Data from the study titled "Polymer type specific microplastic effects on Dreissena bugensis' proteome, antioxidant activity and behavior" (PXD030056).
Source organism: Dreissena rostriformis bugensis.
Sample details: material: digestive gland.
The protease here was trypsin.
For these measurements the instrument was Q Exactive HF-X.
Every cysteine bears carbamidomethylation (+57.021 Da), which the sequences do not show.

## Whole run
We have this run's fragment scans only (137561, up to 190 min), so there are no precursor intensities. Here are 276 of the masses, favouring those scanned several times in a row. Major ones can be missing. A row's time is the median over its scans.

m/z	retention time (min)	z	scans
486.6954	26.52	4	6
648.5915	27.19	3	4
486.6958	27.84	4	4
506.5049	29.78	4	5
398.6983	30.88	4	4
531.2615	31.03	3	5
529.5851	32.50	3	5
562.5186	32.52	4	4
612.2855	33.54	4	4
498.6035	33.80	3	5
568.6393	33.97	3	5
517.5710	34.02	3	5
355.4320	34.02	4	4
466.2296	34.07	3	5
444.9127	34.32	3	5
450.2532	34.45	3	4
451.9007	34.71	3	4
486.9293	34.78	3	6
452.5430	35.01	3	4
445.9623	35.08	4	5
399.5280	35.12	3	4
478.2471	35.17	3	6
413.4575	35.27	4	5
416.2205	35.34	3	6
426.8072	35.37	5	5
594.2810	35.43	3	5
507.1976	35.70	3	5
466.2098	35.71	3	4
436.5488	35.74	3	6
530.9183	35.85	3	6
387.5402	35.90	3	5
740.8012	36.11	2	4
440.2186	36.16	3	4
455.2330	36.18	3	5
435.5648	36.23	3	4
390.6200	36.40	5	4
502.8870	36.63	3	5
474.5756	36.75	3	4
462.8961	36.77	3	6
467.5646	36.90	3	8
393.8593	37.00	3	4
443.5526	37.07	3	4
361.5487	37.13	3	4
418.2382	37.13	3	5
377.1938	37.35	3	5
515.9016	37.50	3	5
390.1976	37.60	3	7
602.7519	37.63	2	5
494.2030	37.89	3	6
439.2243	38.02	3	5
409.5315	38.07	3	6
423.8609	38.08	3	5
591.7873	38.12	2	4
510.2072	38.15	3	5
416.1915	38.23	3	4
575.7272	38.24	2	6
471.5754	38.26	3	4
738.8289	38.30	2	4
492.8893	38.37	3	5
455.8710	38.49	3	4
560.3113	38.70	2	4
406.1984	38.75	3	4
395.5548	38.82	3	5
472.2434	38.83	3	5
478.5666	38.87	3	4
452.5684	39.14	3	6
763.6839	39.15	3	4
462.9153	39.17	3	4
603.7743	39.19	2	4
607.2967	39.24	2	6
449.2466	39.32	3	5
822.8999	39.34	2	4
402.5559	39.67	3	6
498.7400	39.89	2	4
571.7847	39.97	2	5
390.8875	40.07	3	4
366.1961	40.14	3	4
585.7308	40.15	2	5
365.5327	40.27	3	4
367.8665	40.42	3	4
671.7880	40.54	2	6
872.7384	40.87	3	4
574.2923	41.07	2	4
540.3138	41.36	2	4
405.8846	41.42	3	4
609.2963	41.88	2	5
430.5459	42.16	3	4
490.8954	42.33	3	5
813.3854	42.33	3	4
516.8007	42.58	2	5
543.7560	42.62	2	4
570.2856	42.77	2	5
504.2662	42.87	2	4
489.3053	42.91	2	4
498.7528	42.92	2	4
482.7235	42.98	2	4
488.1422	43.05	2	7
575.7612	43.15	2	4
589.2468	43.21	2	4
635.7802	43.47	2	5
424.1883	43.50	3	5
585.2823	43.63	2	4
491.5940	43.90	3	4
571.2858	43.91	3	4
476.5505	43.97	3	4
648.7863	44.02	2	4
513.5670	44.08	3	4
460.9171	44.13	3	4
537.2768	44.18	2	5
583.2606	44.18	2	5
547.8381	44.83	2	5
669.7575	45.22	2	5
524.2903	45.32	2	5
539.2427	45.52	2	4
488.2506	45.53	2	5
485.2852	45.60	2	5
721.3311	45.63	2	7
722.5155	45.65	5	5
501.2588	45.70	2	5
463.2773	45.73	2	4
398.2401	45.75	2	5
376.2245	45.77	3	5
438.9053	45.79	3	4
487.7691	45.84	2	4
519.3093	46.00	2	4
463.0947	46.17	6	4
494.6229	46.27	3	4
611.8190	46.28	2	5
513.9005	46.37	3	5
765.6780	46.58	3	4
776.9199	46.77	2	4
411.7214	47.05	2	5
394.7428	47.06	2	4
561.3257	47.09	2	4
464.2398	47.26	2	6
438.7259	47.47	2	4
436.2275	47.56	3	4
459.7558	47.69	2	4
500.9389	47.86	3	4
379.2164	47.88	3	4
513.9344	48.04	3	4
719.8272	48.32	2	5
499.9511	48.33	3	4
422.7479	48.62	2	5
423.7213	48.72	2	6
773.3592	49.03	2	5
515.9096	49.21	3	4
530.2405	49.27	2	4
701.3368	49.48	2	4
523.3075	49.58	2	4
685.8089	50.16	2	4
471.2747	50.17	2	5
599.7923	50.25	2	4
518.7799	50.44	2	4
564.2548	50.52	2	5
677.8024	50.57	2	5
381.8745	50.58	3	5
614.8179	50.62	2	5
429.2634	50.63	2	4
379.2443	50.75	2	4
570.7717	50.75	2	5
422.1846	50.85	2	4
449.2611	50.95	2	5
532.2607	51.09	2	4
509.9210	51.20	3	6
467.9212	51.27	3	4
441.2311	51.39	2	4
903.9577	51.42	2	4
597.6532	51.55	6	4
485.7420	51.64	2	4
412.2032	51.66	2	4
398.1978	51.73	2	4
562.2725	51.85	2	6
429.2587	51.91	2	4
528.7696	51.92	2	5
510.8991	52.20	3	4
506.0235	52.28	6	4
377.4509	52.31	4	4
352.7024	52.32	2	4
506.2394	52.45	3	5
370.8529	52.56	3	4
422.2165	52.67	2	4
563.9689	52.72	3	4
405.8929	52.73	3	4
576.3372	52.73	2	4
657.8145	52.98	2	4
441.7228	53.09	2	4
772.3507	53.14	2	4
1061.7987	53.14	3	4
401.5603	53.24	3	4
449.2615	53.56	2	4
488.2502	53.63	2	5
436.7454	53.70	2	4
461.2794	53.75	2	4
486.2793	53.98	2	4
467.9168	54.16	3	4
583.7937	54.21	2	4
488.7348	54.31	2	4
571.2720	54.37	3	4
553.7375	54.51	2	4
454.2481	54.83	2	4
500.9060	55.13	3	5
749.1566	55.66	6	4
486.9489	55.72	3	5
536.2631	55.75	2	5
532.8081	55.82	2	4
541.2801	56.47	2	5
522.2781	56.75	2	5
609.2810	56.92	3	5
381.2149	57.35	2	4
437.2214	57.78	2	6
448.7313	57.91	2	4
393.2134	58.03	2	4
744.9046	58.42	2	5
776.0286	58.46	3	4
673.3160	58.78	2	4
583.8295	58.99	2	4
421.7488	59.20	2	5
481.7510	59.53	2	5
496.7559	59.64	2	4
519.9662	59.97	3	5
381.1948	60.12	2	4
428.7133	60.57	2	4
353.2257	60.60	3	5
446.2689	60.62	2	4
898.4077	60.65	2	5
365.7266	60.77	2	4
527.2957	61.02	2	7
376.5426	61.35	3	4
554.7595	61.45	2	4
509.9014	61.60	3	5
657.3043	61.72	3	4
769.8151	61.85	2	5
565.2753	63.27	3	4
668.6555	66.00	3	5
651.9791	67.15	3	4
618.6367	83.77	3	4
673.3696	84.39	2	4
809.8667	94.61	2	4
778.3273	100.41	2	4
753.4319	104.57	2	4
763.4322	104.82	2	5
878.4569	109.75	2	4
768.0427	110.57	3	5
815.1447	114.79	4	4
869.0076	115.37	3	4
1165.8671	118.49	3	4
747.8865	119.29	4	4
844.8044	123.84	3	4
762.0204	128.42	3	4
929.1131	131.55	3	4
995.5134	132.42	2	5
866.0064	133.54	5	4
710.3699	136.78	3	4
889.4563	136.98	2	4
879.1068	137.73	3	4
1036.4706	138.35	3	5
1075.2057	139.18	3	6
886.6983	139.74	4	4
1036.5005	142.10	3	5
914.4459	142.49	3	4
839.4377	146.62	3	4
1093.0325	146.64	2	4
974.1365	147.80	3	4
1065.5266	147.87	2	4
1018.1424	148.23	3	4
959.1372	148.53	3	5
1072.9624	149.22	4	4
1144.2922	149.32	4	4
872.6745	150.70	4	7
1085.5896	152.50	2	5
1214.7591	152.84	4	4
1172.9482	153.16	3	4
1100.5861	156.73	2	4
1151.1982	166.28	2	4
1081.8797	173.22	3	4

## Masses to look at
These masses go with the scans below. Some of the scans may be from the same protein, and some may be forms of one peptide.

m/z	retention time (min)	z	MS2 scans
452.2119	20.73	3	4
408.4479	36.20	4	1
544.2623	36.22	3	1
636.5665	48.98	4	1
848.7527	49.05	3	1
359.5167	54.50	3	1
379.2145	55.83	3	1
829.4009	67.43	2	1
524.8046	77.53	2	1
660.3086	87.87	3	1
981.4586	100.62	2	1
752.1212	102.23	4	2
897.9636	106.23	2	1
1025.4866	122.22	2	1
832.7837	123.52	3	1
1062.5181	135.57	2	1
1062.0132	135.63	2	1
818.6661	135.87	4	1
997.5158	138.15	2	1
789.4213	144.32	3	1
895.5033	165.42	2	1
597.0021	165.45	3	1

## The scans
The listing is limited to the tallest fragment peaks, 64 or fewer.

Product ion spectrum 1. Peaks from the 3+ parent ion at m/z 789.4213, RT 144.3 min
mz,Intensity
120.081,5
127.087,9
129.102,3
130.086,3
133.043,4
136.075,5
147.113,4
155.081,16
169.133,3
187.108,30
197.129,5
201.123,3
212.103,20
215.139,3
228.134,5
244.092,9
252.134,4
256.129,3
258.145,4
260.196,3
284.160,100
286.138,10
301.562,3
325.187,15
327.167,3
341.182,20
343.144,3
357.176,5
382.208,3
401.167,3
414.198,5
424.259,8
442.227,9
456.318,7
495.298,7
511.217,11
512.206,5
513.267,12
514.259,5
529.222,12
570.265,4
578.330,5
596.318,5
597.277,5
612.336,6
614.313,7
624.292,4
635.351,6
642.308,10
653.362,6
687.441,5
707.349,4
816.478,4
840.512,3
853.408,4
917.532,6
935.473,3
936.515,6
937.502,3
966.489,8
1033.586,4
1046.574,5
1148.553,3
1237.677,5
Explained peaks:
129.102,y1-H2O
130.086,y1-NH3
133.043,immonium C(cam)
147.113,y1
228.134,b2
260.196,y2
325.187,b3
570.265,b5
687.441,y7
816.478,y8
917.532,y9
1046.574,y10
ID: LNPNMPAPVICIETEGGSILIK (prob. 0.90)
Source protein: Late endosomal/lysosomal adaptor and MAPK and MTOR activator 5 (DPMN_129908, A0A9D4K0Z3, Dreissena polymorpha)
Probable second peptide in the scan: DGIQDLPNIVATGPPA [z=2] - y2 187.108, y3 284.160, b3 286.138, y4 341.182, b4 414.198, y5 442.227, y6 513.267, b5 529.222, y7 612.336, b6 642.308, b8 853.408, y10 936.515, b9 966.489

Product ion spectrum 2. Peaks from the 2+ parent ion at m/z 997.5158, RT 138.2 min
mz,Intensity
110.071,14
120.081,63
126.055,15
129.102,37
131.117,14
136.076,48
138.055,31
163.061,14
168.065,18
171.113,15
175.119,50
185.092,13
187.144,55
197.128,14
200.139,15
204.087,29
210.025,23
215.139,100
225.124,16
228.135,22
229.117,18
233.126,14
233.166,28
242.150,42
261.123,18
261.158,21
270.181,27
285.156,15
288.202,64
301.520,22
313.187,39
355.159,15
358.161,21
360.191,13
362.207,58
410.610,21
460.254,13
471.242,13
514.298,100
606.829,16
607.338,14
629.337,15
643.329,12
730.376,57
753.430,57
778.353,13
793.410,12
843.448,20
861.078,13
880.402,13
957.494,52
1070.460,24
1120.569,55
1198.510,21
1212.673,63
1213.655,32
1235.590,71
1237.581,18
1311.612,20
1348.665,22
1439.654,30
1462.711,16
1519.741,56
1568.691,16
Explained peaks: nothing assigned
ID: not identified

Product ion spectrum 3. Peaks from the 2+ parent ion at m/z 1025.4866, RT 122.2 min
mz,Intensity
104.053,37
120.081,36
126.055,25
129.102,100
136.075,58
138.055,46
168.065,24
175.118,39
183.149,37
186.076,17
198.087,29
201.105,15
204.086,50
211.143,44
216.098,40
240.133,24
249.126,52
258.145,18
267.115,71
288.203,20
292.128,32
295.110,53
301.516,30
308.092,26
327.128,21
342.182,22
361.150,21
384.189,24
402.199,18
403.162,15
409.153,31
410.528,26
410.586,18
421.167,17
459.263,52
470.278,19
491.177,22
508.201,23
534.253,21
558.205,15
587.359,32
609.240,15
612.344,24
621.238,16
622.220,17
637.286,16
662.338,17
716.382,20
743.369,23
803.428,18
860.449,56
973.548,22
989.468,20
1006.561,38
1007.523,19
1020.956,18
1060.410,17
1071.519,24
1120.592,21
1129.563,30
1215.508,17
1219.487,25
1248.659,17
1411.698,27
Explained peaks:
104.053,immonium M
120.081,immonium F
136.075,immonium Y
240.133,IGS-H2O internal
249.126,y2
258.145,IGS internal
267.115,a2
295.110,b2
342.182,PIM internal
402.199,GSEK internal
403.162,EYQ-H2O internal
409.153,b3
421.167,EYQ internal
459.263,y4
470.278,KPIM internal
508.201,YNTE internal
587.359,y5
621.238,b5-H2O
622.220,b5-NH3
803.428,y7
860.449,y8
973.548,y9
1060.410,b8-NH3
1120.592,y10
1248.659,y11
ID: MYNTEYQFIGSEKPIMV (prob. 0.99)
Source protein: Uncharacterized protein (DPMN_008946, A0A9D4MX61, Dreissena polymorpha)

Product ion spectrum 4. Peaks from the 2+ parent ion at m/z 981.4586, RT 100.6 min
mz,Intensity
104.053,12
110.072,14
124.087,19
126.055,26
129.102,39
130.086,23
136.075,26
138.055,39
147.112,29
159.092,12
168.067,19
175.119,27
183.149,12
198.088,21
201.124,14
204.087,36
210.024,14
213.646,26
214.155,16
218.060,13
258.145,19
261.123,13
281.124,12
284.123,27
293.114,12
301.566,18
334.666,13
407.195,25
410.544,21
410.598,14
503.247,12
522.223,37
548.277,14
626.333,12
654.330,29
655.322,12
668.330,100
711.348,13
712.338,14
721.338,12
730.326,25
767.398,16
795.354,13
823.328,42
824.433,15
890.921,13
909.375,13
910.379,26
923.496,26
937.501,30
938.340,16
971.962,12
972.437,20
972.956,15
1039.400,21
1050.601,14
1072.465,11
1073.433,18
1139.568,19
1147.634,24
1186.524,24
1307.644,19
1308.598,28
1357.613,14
Explained peaks:
104.053,immonium M
110.072,immonium H
129.102,y1-H2O
130.086,y1-NH3
136.075,immonium Y
147.112,y1
159.092,immonium W
258.145,y2-H2O
261.123,b2
407.195,y3
503.247,b4
522.223,y4
654.330,b11-H2O^2
730.326,y12^2
823.328,y6
890.921,y15-H2O^2
923.496,b8
972.437,parent-H2O^2
1039.400,y8
1139.568,b10
1307.644,b11-H2O
ID: YPIEHGIITDWDDMEK (prob. 0.90)
Source protein: Actin (DPMN_090905, A0A9D4KZH5, Dreissena polymorpha)

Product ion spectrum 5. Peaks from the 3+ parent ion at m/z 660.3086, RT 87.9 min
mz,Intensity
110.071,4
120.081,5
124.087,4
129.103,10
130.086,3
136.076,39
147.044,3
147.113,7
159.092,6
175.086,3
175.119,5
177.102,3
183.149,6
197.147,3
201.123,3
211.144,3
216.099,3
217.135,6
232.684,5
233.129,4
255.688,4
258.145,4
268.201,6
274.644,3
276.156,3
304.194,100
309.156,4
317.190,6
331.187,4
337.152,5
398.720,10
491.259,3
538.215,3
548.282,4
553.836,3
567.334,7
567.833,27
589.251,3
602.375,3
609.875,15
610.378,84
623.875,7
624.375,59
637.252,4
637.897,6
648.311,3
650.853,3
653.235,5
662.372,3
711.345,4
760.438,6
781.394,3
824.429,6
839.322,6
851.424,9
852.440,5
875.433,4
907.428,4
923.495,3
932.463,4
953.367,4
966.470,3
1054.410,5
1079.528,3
Explained peaks:
110.071,immonium H
129.103,y1-H2O
130.086,y1-NH3
136.076,immonium Y
147.113,y1
159.092,immonium W
233.129,a2
258.145,y2-H2O
276.156,y2
538.215,y4
653.235,y5
839.322,y6
923.495,b8
ID: YPIEHGIITDWDDM[+15.9949]EK with an M+1 precursor (prob. 0.60)
Source protein: Actin (DPMN_090905, A0A9D4KZH5, Dreissena polymorpha), if the peptide is right

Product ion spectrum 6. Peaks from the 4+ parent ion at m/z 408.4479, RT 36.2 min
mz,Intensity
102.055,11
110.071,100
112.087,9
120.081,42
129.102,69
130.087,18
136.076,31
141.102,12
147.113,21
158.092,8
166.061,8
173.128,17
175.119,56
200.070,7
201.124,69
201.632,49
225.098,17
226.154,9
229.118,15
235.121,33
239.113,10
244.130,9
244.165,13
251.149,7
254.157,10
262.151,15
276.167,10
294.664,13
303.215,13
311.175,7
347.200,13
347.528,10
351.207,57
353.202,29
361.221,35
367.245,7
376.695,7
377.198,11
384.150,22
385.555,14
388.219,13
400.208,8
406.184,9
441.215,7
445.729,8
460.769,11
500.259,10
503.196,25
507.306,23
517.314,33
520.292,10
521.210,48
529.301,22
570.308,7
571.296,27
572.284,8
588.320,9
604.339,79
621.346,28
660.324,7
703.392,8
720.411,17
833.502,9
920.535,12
Explained peaks:
102.055,immonium E
110.071,immonium H
120.081,immonium F
129.102,y1-H2O
130.087,y1-NH3
147.113,y1
377.198,y7^2
388.219,y4
445.729,y8^2
ID: NFNLHDHHVEGPSK (prob. 0.80)
Source protein: Uncharacterized protein (DPMN_008946, A0A9D4MX61, Dreissena polymorpha), if the peptide is right

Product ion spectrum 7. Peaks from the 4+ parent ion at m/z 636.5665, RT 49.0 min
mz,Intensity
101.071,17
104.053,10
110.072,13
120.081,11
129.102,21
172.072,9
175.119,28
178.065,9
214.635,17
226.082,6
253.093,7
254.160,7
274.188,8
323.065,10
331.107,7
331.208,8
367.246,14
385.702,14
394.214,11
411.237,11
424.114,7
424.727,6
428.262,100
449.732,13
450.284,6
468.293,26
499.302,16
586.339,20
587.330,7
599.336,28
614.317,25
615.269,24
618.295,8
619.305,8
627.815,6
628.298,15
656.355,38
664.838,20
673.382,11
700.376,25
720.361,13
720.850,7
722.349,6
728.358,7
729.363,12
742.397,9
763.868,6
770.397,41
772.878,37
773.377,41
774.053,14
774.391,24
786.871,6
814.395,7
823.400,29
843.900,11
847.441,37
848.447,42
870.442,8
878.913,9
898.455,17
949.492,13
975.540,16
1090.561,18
Explained peaks:
101.071,immonium Q
104.053,immonium M
110.072,immonium H
120.081,immonium F
172.072,GN internal
175.119,y1
214.635,y4^2
253.093,HD internal
254.160,b2
274.188,y2
331.208,y3
367.246,b3
385.702,b7^2
411.237,y4-NH3
428.262,y4
449.732,b8^2
450.284,b4-H2O
468.293,b4
499.302,y5
599.336,b5
614.317,y11^2
656.355,b6
664.838,y12^2
700.376,y7
720.361,y13-H2O^2
720.850,y13-NH3^2
729.363,y13^2
763.868,y14-H2O^2
770.397,b7
772.878,y14^2
773.377,y14^2+i
814.395,y15-H2O^2
823.400,y15^2
847.441,y8
878.913,y16-NH3^2
898.455,b8
975.540,y9
1090.561,y10
ID: RPLTMGNQTSETHDKFNSAPGVR (prob. 0.99)
Source protein: Uncharacterized protein (DPMN_008946, A0A9D4MX61, Dreissena polymorpha)

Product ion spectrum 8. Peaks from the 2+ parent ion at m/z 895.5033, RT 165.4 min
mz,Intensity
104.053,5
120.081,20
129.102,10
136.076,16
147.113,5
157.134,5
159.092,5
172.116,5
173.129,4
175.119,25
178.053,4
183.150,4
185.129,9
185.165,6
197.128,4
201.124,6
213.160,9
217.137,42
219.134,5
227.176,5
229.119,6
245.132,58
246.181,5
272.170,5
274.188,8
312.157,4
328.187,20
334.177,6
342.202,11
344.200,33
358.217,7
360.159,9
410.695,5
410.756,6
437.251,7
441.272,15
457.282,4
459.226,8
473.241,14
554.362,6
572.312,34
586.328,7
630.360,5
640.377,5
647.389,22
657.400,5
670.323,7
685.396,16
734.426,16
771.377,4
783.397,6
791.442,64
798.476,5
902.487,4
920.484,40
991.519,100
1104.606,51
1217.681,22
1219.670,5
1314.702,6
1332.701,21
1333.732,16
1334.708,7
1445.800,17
Explained peaks:
104.053,immonium M
136.076,immonium Y
157.134,IA-CO internal
175.119,y1
185.129,IA internal
185.165,IV-CO internal
201.124,LD-CO internal
213.160,IV internal
217.137,a2
227.176,LI internal
229.119,LD internal
245.132,b2
274.188,y2
328.187,VLD internal
342.202,LDL internal
344.200,b3
437.251,y3
441.272,IVLD internal
457.282,b4
572.312,b5
630.360,y5-NH3
647.389,y5
657.400,a6
685.396,b6
734.426,y6
791.442,y7
798.476,b7
920.484,y8
991.519,y9
1104.606,y10
1217.681,y11
1314.702,y12-H2O
1445.800,y13
ID: MIVLDLIAEGSPIYVR with an M+1 precursor (prob. 0.99)
Source protein: Alpha-N-acetylglucosaminidase (DPMN_155099, A0A9D4FQK4, Dreissena polymorpha)

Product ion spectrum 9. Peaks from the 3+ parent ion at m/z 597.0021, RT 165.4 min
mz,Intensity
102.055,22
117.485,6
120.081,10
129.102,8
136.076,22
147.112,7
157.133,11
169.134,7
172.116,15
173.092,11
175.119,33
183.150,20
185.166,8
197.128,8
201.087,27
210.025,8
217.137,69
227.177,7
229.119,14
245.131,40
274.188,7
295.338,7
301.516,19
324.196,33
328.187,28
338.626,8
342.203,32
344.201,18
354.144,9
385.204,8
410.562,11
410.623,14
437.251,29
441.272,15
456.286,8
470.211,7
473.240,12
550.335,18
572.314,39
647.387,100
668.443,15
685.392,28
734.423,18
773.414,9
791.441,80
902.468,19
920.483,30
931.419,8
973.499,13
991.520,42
Explained peaks:
102.055,immonium E
136.076,immonium Y
173.092,AE-CO internal
175.119,y1
201.087,AE internal
217.137,a2
227.177,LI internal
229.119,LD internal
245.131,b2
274.188,y2
324.196,y5^2
328.187,VLD internal
342.203,LDL internal
344.201,b3
437.251,y3
441.272,IVLD internal
550.335,y4
572.314,b5
647.387,y5
685.392,b6
734.423,y6
791.441,y7
902.468,y8-H2O
920.483,y8
991.520,y9
ID: MIVLDLIAEGSPIYVR (prob. 0.99)
Source protein: Alpha-N-acetylglucosaminidase (DPMN_155099, A0A9D4FQK4, Dreissena polymorpha)

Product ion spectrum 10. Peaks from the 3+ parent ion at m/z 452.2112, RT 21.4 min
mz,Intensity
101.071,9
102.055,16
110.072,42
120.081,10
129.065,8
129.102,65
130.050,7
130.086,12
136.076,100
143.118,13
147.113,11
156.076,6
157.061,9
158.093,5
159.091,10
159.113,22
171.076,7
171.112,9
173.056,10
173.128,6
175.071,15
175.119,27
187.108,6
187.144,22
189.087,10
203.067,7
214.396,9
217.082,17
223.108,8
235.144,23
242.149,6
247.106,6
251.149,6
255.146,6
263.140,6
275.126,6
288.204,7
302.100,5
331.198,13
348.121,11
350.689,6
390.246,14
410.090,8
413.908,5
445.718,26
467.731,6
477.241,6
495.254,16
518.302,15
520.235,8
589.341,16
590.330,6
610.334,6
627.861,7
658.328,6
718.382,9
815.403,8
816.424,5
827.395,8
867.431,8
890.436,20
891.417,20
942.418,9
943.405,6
Explained peaks: nothing assigned
ID: unidentified

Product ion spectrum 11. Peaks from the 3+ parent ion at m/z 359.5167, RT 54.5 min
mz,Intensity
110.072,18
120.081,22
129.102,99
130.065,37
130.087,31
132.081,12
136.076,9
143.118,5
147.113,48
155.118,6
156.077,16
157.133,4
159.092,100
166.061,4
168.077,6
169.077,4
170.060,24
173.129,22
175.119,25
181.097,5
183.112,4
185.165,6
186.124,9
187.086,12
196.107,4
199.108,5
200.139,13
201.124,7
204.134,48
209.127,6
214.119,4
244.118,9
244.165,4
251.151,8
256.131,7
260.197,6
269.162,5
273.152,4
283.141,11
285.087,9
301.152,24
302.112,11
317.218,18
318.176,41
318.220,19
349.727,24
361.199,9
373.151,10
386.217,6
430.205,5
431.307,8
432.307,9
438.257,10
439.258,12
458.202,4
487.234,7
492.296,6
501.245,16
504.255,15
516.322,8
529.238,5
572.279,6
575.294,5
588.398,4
Explained peaks:
129.102,y1-H2O
130.087,y1-NH3
147.113,y1
159.092,immonium W
260.197,y2
283.141,ATQ-H2O internal
301.152,ATQ internal
317.218,y3
487.234,b4
ID: WATQGESGLK (prob. 0.65)
Source protein: Alpha-N-acetylglucosaminidase (DPMN_155099, A0A9D4FQK4, Dreissena polymorpha), if the peptide is right

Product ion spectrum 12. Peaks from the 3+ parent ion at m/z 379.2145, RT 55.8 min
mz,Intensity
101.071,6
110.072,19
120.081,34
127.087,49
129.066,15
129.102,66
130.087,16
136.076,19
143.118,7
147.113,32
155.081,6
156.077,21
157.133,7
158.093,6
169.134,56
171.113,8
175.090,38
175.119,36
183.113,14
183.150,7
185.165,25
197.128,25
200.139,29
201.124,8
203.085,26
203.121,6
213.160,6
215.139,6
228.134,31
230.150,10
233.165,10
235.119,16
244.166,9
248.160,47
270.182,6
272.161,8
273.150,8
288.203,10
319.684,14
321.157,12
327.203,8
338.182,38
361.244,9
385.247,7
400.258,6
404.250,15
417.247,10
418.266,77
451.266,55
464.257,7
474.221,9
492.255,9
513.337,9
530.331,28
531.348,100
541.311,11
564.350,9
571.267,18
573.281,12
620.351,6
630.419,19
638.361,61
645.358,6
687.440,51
Explained peaks:
110.072,immonium H
129.102,y1-H2O
130.087,y1-NH3
147.113,y1
175.090,a2
203.085,b2
319.684,y6^2
404.250,y4
541.311,y5
620.351,y6-H2O
638.361,y6
ID: AMVPVPHSGLK (prob. 0.99)
Source protein: Uncharacterized protein (DPMN_008946, A0A9D4MX61, Dreissena polymorpha)

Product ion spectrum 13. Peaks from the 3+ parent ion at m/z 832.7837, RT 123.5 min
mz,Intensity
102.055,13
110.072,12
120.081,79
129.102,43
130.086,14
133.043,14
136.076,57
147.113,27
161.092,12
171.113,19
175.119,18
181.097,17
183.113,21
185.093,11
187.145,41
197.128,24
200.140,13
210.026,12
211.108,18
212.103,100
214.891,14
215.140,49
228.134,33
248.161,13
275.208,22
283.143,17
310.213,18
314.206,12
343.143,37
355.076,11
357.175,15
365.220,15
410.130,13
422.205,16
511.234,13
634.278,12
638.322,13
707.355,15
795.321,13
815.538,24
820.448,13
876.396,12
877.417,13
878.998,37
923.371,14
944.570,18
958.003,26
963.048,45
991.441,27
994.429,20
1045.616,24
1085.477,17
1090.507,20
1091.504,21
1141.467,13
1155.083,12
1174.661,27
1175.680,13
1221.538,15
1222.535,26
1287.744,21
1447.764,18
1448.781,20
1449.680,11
Explained peaks:
102.055,immonium E
129.102,y1-H2O
130.086,y1-NH3
133.043,immonium C(cam)
147.113,y1
200.140,a2
211.108,b2-NH3
228.134,b2
275.208,y2
310.213,PVI internal
314.206,SIL internal
343.143,PNM internal
365.220,PAPV internal
422.205,b4-NH3
511.234,PNMPA internal
815.538,y8
878.998,y16^2
944.570,y9
963.048,y18^2
1045.616,y10
1174.661,y11
1287.744,y12
1447.764,y13
ID: LNPNMPAPVICIETEGGSILIKK with an M+2 precursor (prob. 0.75); or LNPN[+0.9840]MPAPVICIETEGGSILIKK with an M+1 precursor (prob. 0.20)
The 1 Da shift has two readings: isotope or deamidation.
Source protein: Late endosomal/lysosomal adaptor and MAPK and MTOR activator 5 (DPMN_129908, A0A9D4K0Z3, Dreissena polymorpha)

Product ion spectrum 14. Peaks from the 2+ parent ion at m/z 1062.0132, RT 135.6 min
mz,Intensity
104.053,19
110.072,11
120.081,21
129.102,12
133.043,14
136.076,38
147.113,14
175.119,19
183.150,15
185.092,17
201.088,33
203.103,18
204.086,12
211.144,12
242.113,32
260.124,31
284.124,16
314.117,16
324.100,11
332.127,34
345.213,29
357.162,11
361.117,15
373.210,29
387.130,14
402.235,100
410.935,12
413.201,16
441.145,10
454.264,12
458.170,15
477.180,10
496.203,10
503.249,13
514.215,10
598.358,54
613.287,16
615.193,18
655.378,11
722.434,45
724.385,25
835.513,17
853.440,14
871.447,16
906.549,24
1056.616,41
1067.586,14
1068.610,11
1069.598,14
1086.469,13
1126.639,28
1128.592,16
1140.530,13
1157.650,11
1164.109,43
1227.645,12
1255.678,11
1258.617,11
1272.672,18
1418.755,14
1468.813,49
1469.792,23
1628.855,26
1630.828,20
Explained peaks:
104.053,immonium M
120.081,immonium F
129.102,y1-H2O
133.043,immonium C(cam)
136.076,immonium Y
147.113,y1
201.088,b2
314.117,b3-H2O
332.127,b3
357.162,CPV internal
402.235,y4
413.201,PVDT internal
477.180,b4-H2O
598.358,y6
1056.616,y10
1157.650,y11
1255.678,y12-NH3
1272.672,y12
1468.813,y14
1628.855,y15
ID: EAMYCPVDTPFTLPVPGTK (prob. 0.99)
Source protein: Uncharacterized protein (DPMN_008946, A0A9D4MX61, Dreissena polymorpha)

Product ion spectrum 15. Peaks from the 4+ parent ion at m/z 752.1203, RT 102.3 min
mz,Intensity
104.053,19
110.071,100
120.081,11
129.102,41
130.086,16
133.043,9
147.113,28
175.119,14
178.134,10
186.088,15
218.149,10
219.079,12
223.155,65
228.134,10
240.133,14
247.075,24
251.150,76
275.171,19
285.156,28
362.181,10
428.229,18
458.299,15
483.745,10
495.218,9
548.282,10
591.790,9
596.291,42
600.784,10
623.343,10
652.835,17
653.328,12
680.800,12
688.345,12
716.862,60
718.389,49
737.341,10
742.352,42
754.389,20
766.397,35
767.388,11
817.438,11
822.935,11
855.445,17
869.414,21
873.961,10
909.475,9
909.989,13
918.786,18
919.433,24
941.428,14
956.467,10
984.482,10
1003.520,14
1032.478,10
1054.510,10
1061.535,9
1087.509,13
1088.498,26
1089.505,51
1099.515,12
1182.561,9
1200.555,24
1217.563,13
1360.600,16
Explained peaks:
110.071,immonium H
129.102,y1-H2O
130.086,y1-NH3
133.043,immonium C(cam)
147.113,y1
218.149,y2
223.155,a2
228.134,AGV internal
251.150,b2
275.171,y3
362.181,b3-H2O
428.229,y8^2
483.745,y9-H2O^2
495.218,b4
548.282,y5
591.790,y11-H2O^2
596.291,b10^2
600.784,y11^2
652.835,b11^2
680.800,y12^2
688.345,b12^2
716.862,b13^2
718.389,y7
737.341,y13^2
766.397,b14^2
822.935,b15^2
855.445,y8
918.786,y25^3
956.467,y26^3
984.482,y9
1099.515,y10
1182.561,y11-H2O
1200.555,y11
1360.600,y12
ID: HLEDTIRNPDIAGVLCTDEHGLCLGAK with an M+1 precursor (prob. 0.99)
Source protein: Late endosomal/lysosomal adaptor and MAPK and MTOR activator 5 (DPMN_129908, A0A9D4K0Z3, Dreissena polymorpha)

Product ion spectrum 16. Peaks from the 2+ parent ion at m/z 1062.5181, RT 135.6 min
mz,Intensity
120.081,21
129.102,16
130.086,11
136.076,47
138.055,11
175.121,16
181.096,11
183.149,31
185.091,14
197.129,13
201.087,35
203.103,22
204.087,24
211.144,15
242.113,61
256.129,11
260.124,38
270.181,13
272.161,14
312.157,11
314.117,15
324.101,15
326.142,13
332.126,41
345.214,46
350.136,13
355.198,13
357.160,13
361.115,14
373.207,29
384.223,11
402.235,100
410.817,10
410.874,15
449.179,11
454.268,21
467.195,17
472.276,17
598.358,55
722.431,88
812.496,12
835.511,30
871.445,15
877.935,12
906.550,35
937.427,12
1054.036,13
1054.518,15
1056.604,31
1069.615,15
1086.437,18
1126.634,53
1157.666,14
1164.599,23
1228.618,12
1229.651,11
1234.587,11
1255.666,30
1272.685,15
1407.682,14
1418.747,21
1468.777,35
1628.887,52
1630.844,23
Explained peaks:
120.081,immonium F
129.102,y1-H2O
130.086,y1-NH3
136.076,immonium Y
201.087,b2
256.129,PGT internal
312.157,PVD internal
314.117,b3-H2O
332.126,b3
355.198,VPGT internal
357.160,CPV internal
384.223,y4-H2O
402.235,y4
598.358,y6
812.496,y8
1056.604,y10
1157.666,y11
1255.666,y12-NH3
1272.685,y12
1468.777,y14
ID: EAMYCPVDTPFTLPVPGTK with an M+1 precursor (prob. 0.99)
Source protein: Uncharacterized protein (DPMN_008946, A0A9D4MX61, Dreissena polymorpha)

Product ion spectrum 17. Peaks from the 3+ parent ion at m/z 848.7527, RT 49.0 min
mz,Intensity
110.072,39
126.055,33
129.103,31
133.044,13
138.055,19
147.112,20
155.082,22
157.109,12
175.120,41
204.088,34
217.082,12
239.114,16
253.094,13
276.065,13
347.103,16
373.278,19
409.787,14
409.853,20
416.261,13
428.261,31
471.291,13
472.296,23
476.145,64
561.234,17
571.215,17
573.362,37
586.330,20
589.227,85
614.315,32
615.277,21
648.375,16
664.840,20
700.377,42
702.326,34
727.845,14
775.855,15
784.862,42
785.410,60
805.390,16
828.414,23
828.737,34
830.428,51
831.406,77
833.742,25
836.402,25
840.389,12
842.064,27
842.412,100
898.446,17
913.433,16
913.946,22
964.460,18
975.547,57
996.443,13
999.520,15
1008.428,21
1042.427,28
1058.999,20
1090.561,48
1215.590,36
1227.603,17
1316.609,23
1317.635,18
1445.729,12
Explained peaks:
110.072,immonium H
155.082,PG internal
157.109,y1-H2O
175.120,y1
217.082,SE internal
239.114,TH internal
253.094,HD internal
428.261,y4
586.330,y6
614.315,y11^2
664.840,y12^2
700.377,y7
775.855,b14-H2O^2
784.862,b14^2
830.428,y8-NH3
840.389,b15-NH3^2
842.412,parent-H2O^3
898.446,b8
913.433,b16-H2O^2
913.946,b16-NH3^2
964.460,y18-NH3^2
975.547,y9
999.520,b9
1090.561,y10
1215.590,b11
1227.603,y11
1316.609,b12
ID: RPLTMGNQTSETHDKFNSAPGVR with an M+1 precursor (prob. 0.90)
Source protein: Uncharacterized protein (DPMN_008946, A0A9D4MX61, Dreissena polymorpha)

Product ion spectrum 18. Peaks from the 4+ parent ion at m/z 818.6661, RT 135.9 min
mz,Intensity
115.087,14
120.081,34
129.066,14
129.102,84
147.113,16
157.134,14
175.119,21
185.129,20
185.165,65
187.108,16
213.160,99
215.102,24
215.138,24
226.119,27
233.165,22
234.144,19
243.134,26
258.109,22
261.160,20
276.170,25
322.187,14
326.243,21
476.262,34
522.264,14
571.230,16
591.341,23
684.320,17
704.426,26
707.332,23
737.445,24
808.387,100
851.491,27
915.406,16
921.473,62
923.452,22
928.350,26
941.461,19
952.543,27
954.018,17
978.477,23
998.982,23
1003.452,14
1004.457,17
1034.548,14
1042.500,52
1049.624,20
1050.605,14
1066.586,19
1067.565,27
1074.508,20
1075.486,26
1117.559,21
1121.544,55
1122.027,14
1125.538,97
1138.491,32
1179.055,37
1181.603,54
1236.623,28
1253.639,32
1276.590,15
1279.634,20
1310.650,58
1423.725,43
Explained peaks:
175.119,y1
737.445,y6
928.350,b9
1049.624,y9
1138.491,b11
ID: MGNMHGWGGPLPQSWIDNQLALQHQILAR with an M+3 precursor (prob. 0.50); or MGNMHGWGGPLPQSWIDN[+0.9840]QLALQHQILAR with an M+2 precursor (prob. 0.05)
The 1 Da shift has two readings: isotope or deamidation.
Source protein: Alpha-N-acetylglucosaminidase (DPMN_155099, A0A9D4FQK4, Dreissena polymorpha), if the peptide is right

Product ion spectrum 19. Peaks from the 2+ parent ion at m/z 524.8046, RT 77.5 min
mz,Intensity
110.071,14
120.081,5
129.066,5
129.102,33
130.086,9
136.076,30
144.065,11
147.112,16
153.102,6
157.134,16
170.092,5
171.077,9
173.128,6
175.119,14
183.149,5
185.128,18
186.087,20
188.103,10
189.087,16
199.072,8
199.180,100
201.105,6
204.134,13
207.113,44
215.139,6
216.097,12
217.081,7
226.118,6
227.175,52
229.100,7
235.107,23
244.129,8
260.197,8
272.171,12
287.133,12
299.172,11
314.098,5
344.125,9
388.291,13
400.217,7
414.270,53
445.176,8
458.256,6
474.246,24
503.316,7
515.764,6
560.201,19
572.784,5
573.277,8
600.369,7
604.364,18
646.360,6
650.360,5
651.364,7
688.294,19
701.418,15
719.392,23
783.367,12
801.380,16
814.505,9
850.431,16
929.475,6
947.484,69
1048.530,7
Explained peaks:
129.102,y1-H2O
130.086,y1-NH3
136.076,immonium Y
147.112,y1
204.134,y2
207.113,a2
235.107,b2
414.270,y4
600.369,y6
701.418,y7
814.505,y8
ID: AYLTSVPIGK (prob. 0.99)
Source protein: Alpha-N-acetylglucosaminidase (DPMN_155099, A0A9D4FQK4, Dreissena polymorpha)

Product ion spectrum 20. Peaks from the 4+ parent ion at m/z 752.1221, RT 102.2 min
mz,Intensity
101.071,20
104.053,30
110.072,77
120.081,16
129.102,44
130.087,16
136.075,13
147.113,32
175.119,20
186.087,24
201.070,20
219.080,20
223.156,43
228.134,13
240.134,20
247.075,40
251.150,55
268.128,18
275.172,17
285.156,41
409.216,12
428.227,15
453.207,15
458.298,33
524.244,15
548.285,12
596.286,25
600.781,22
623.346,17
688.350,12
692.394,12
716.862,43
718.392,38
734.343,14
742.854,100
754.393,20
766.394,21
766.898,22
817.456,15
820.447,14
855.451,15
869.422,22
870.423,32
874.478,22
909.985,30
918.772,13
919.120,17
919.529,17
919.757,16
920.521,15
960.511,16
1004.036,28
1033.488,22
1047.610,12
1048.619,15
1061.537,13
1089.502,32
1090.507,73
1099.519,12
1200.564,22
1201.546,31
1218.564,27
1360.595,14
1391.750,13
Explained peaks:
110.072,immonium H
129.102,y1-H2O
130.087,y1-NH3
147.113,y1
223.156,a2
228.134,AGV internal
251.150,b2
275.172,y3
428.227,y8^2
548.285,y5
596.286,b10^2
600.781,y11^2
688.350,b12^2
716.862,b13^2
718.392,y7
766.394,b14^2
766.898,b14^2+i
855.451,y8
918.772,y25^3
1099.519,y10
1200.564,y11
1360.595,y12
ID: HLEDTIRNPDIAGVLCTDEHGLCLGAK with an M+1 precursor (prob. 0.99)
Source protein: Late endosomal/lysosomal adaptor and MAPK and MTOR activator 5 (DPMN_129908, A0A9D4K0Z3, Dreissena polymorpha)

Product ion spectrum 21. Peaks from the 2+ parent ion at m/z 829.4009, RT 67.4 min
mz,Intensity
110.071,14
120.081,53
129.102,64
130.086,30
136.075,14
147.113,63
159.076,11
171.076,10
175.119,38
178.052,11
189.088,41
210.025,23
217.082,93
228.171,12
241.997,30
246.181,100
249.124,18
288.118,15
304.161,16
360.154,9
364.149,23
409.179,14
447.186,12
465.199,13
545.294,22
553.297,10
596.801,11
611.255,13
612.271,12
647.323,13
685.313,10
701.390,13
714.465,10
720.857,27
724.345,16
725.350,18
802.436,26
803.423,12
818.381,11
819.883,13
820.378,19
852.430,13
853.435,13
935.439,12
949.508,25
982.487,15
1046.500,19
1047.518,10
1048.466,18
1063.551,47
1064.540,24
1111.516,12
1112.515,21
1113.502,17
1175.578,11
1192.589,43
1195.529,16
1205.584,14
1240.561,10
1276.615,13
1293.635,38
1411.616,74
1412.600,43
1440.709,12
Explained peaks:
120.081,immonium F
129.102,y1-H2O
130.086,y1-NH3
147.113,y1
189.088,a2
217.082,b2
228.171,y2-H2O
246.181,y2
249.124,FT internal
364.149,b3
447.186,b4-H2O
465.199,b4
545.294,y5
596.801,y10^2
647.323,y11^2
701.390,y6
720.857,y12^2
802.436,y7
819.883,parent-H2O^2
820.378,parent-NH3^2
949.508,y8
1063.551,y9
1112.515,b9
1175.578,y10-NH3
1192.589,y10
1276.615,y11-NH3
1293.635,y11
1411.616,b12
1440.709,y12
ID: SEFTENFTRPSDVK with an M+1 precursor (prob. 0.99)
Source protein: Uncharacterized protein (DPMN_008946, A0A9D4MX61, Dreissena polymorpha)

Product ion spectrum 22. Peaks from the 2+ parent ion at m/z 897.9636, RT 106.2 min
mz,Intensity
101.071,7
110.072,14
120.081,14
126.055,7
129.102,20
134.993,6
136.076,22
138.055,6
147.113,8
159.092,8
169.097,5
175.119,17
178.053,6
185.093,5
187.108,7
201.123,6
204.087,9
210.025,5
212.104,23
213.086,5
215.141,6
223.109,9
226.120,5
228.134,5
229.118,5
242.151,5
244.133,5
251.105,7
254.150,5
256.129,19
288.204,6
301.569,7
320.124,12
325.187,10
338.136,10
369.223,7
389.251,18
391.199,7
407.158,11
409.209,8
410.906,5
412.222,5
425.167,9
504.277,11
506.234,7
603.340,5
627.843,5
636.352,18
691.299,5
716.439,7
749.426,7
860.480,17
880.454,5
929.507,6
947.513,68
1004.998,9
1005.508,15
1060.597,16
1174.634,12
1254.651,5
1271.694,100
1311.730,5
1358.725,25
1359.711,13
Explained peaks:
136.076,immonium Y
169.097,b2-H2O
175.119,y1
185.093,SP internal
187.108,b2
201.123,IS internal
212.104,PN internal
215.141,TL internal
228.134,NI internal
256.129,b3-H2O
288.204,y2
320.124,SSY-H2O internal
325.187,PNI internal
338.136,SSY internal
389.251,y3
412.222,SPNI internal
425.167,SSYS internal
504.277,y4
603.340,y5
627.843,y12-NH3^2
636.352,y12^2
860.480,y8
929.507,y9-H2O
947.513,y9
1060.597,y10
1174.634,y11
1254.651,y12-NH3
1271.694,y12
1358.725,y13
ID: VSSYSPNISGSLVDTLR (prob. 0.99)
Source protein: Amine oxidase domain-containing protein (DPMN_159566, A0A9D4EPE2, Dreissena polymorpha)

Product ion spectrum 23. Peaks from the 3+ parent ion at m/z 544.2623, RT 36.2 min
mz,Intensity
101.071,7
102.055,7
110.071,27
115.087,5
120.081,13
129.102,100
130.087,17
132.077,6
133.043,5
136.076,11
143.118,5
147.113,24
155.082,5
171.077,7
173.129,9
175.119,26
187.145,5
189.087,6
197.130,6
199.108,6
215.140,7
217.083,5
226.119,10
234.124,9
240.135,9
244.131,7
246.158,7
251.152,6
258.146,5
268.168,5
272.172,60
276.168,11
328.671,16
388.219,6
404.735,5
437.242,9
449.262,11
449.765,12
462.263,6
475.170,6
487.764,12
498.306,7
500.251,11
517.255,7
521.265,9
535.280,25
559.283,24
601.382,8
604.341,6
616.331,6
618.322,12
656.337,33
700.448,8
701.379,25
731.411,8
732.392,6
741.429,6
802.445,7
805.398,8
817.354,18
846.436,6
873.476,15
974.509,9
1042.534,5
Explained peaks:
102.055,immonium E
110.071,immonium H
120.081,immonium F
129.102,y1-H2O
130.087,y1-NH3
147.113,y1
234.124,a2
388.219,y4
517.255,y5
616.331,y6
ID: NFNLHDHHVEGPSK (prob. 0.90)
Source protein: Uncharacterized protein (DPMN_008946, A0A9D4MX61, Dreissena polymorpha)

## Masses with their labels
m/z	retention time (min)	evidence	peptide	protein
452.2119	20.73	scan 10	unassigned	-
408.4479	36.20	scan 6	NFNLHDHHVEGPSK (uncertain)	Uncharacterized protein (A0A9D4MX61), if the peptide is right
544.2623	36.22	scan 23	NFNLHDHHVEGPSK	Uncharacterized protein (A0A9D4MX61)
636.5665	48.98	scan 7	RPLTMGNQTSETHDKFNSAPGVR	Uncharacterized protein (A0A9D4MX61)
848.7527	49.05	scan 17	RPLTMGNQTSETHDKFNSAPGVR with an M+1 precursor	Uncharacterized protein (A0A9D4MX61)
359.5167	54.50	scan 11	WATQGESGLK (uncertain)	Alpha-N-acetylglucosaminidase (A0A9D4FQK4), if the peptide is right
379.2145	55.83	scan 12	AMVPVPHSGLK	Uncharacterized protein (A0A9D4MX61)
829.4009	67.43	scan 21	SEFTENFTRPSDVK with an M+1 precursor	Uncharacterized protein (A0A9D4MX61)
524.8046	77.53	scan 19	AYLTSVPIGK	Alpha-N-acetylglucosaminidase (A0A9D4FQK4)
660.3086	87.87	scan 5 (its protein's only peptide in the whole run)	YPIEHGIITDWDDM[+15.9949]EK with an M+1 precursor (uncertain)	Actin (A0A9D4KZH5), if the peptide is right (rests on one peptide)
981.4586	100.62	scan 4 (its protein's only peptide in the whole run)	YPIEHGIITDWDDMEK	Actin (A0A9D4KZH5) (rests on one peptide)
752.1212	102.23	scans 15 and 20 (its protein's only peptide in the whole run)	HLEDTIRNPDIAGVLCTDEHGLCLGAK with an M+1 precursor	Late endosomal/lysosomal adaptor and MAPK and MTOR activator 5 (A0A9D4K0Z3) (rests on one peptide)
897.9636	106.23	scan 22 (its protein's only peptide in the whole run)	VSSYSPNISGSLVDTLR	Amine oxidase domain-containing protein (A0A9D4EPE2) (rests on one peptide)
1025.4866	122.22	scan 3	MYNTEYQFIGSEKPIMV	Uncharacterized protein (A0A9D4MX61)
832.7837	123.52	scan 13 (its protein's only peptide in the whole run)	LNPNMPAPVICIETEGGSILIKK with an M+2 precursor (uncertain)	Late endosomal/lysosomal adaptor and MAPK and MTOR activator 5 (A0A9D4K0Z3) (rests on one peptide)
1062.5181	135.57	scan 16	EAMYCPVDTPFTLPVPGTK with an M+1 precursor	Uncharacterized protein (A0A9D4MX61)
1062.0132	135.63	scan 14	EAMYCPVDTPFTLPVPGTK	Uncharacterized protein (A0A9D4MX61)
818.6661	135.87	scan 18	MGNMHGWGGPLPQSWIDNQLALQHQILAR with an M+3 precursor (only a guess)	Alpha-N-acetylglucosaminidase (A0A9D4FQK4), if the peptide is right
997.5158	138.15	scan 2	unassigned	-
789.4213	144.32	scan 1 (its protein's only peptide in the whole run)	LNPNMPAPVICIETEGGSILIK	Late endosomal/lysosomal adaptor and MAPK and MTOR activator 5 (A0A9D4K0Z3) (rests on one peptide)
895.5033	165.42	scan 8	MIVLDLIAEGSPIYVR with an M+1 precursor	Alpha-N-acetylglucosaminidase (A0A9D4FQK4)
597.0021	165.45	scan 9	MIVLDLIAEGSPIYVR	Alpha-N-acetylglucosaminidase (A0A9D4FQK4)

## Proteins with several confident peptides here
- Scans 1, 13, 15 and 20: 3 peptides of Late endosomal/lysosomal adaptor and MAPK and MTOR activator 5 (DPMN_129908, A0A9D4K0Z3, Dreissena polymorpha). These scans cover residues 8-34 and 55-77 of its 90 residues.
- Scans 3, 7, 12, 14, 16, 17, 21 and 23: 6 peptides of Uncharacterized protein (DPMN_008946, A0A9D4MX61, Dreissena polymorpha). These scans cover residues 109-131, 147-160, 266-290, 293-311 and 319-335 of its 335 residues. Scan 6 may belong here too.
- Scans 8, 9 and 19: 2 peptides of Alpha-N-acetylglucosaminidase (DPMN_155099, A0A9D4FQK4, Dreissena polymorpha). These scans cover residues 371-396 of its 776 residues. Scans 11 and 18 may belong here too.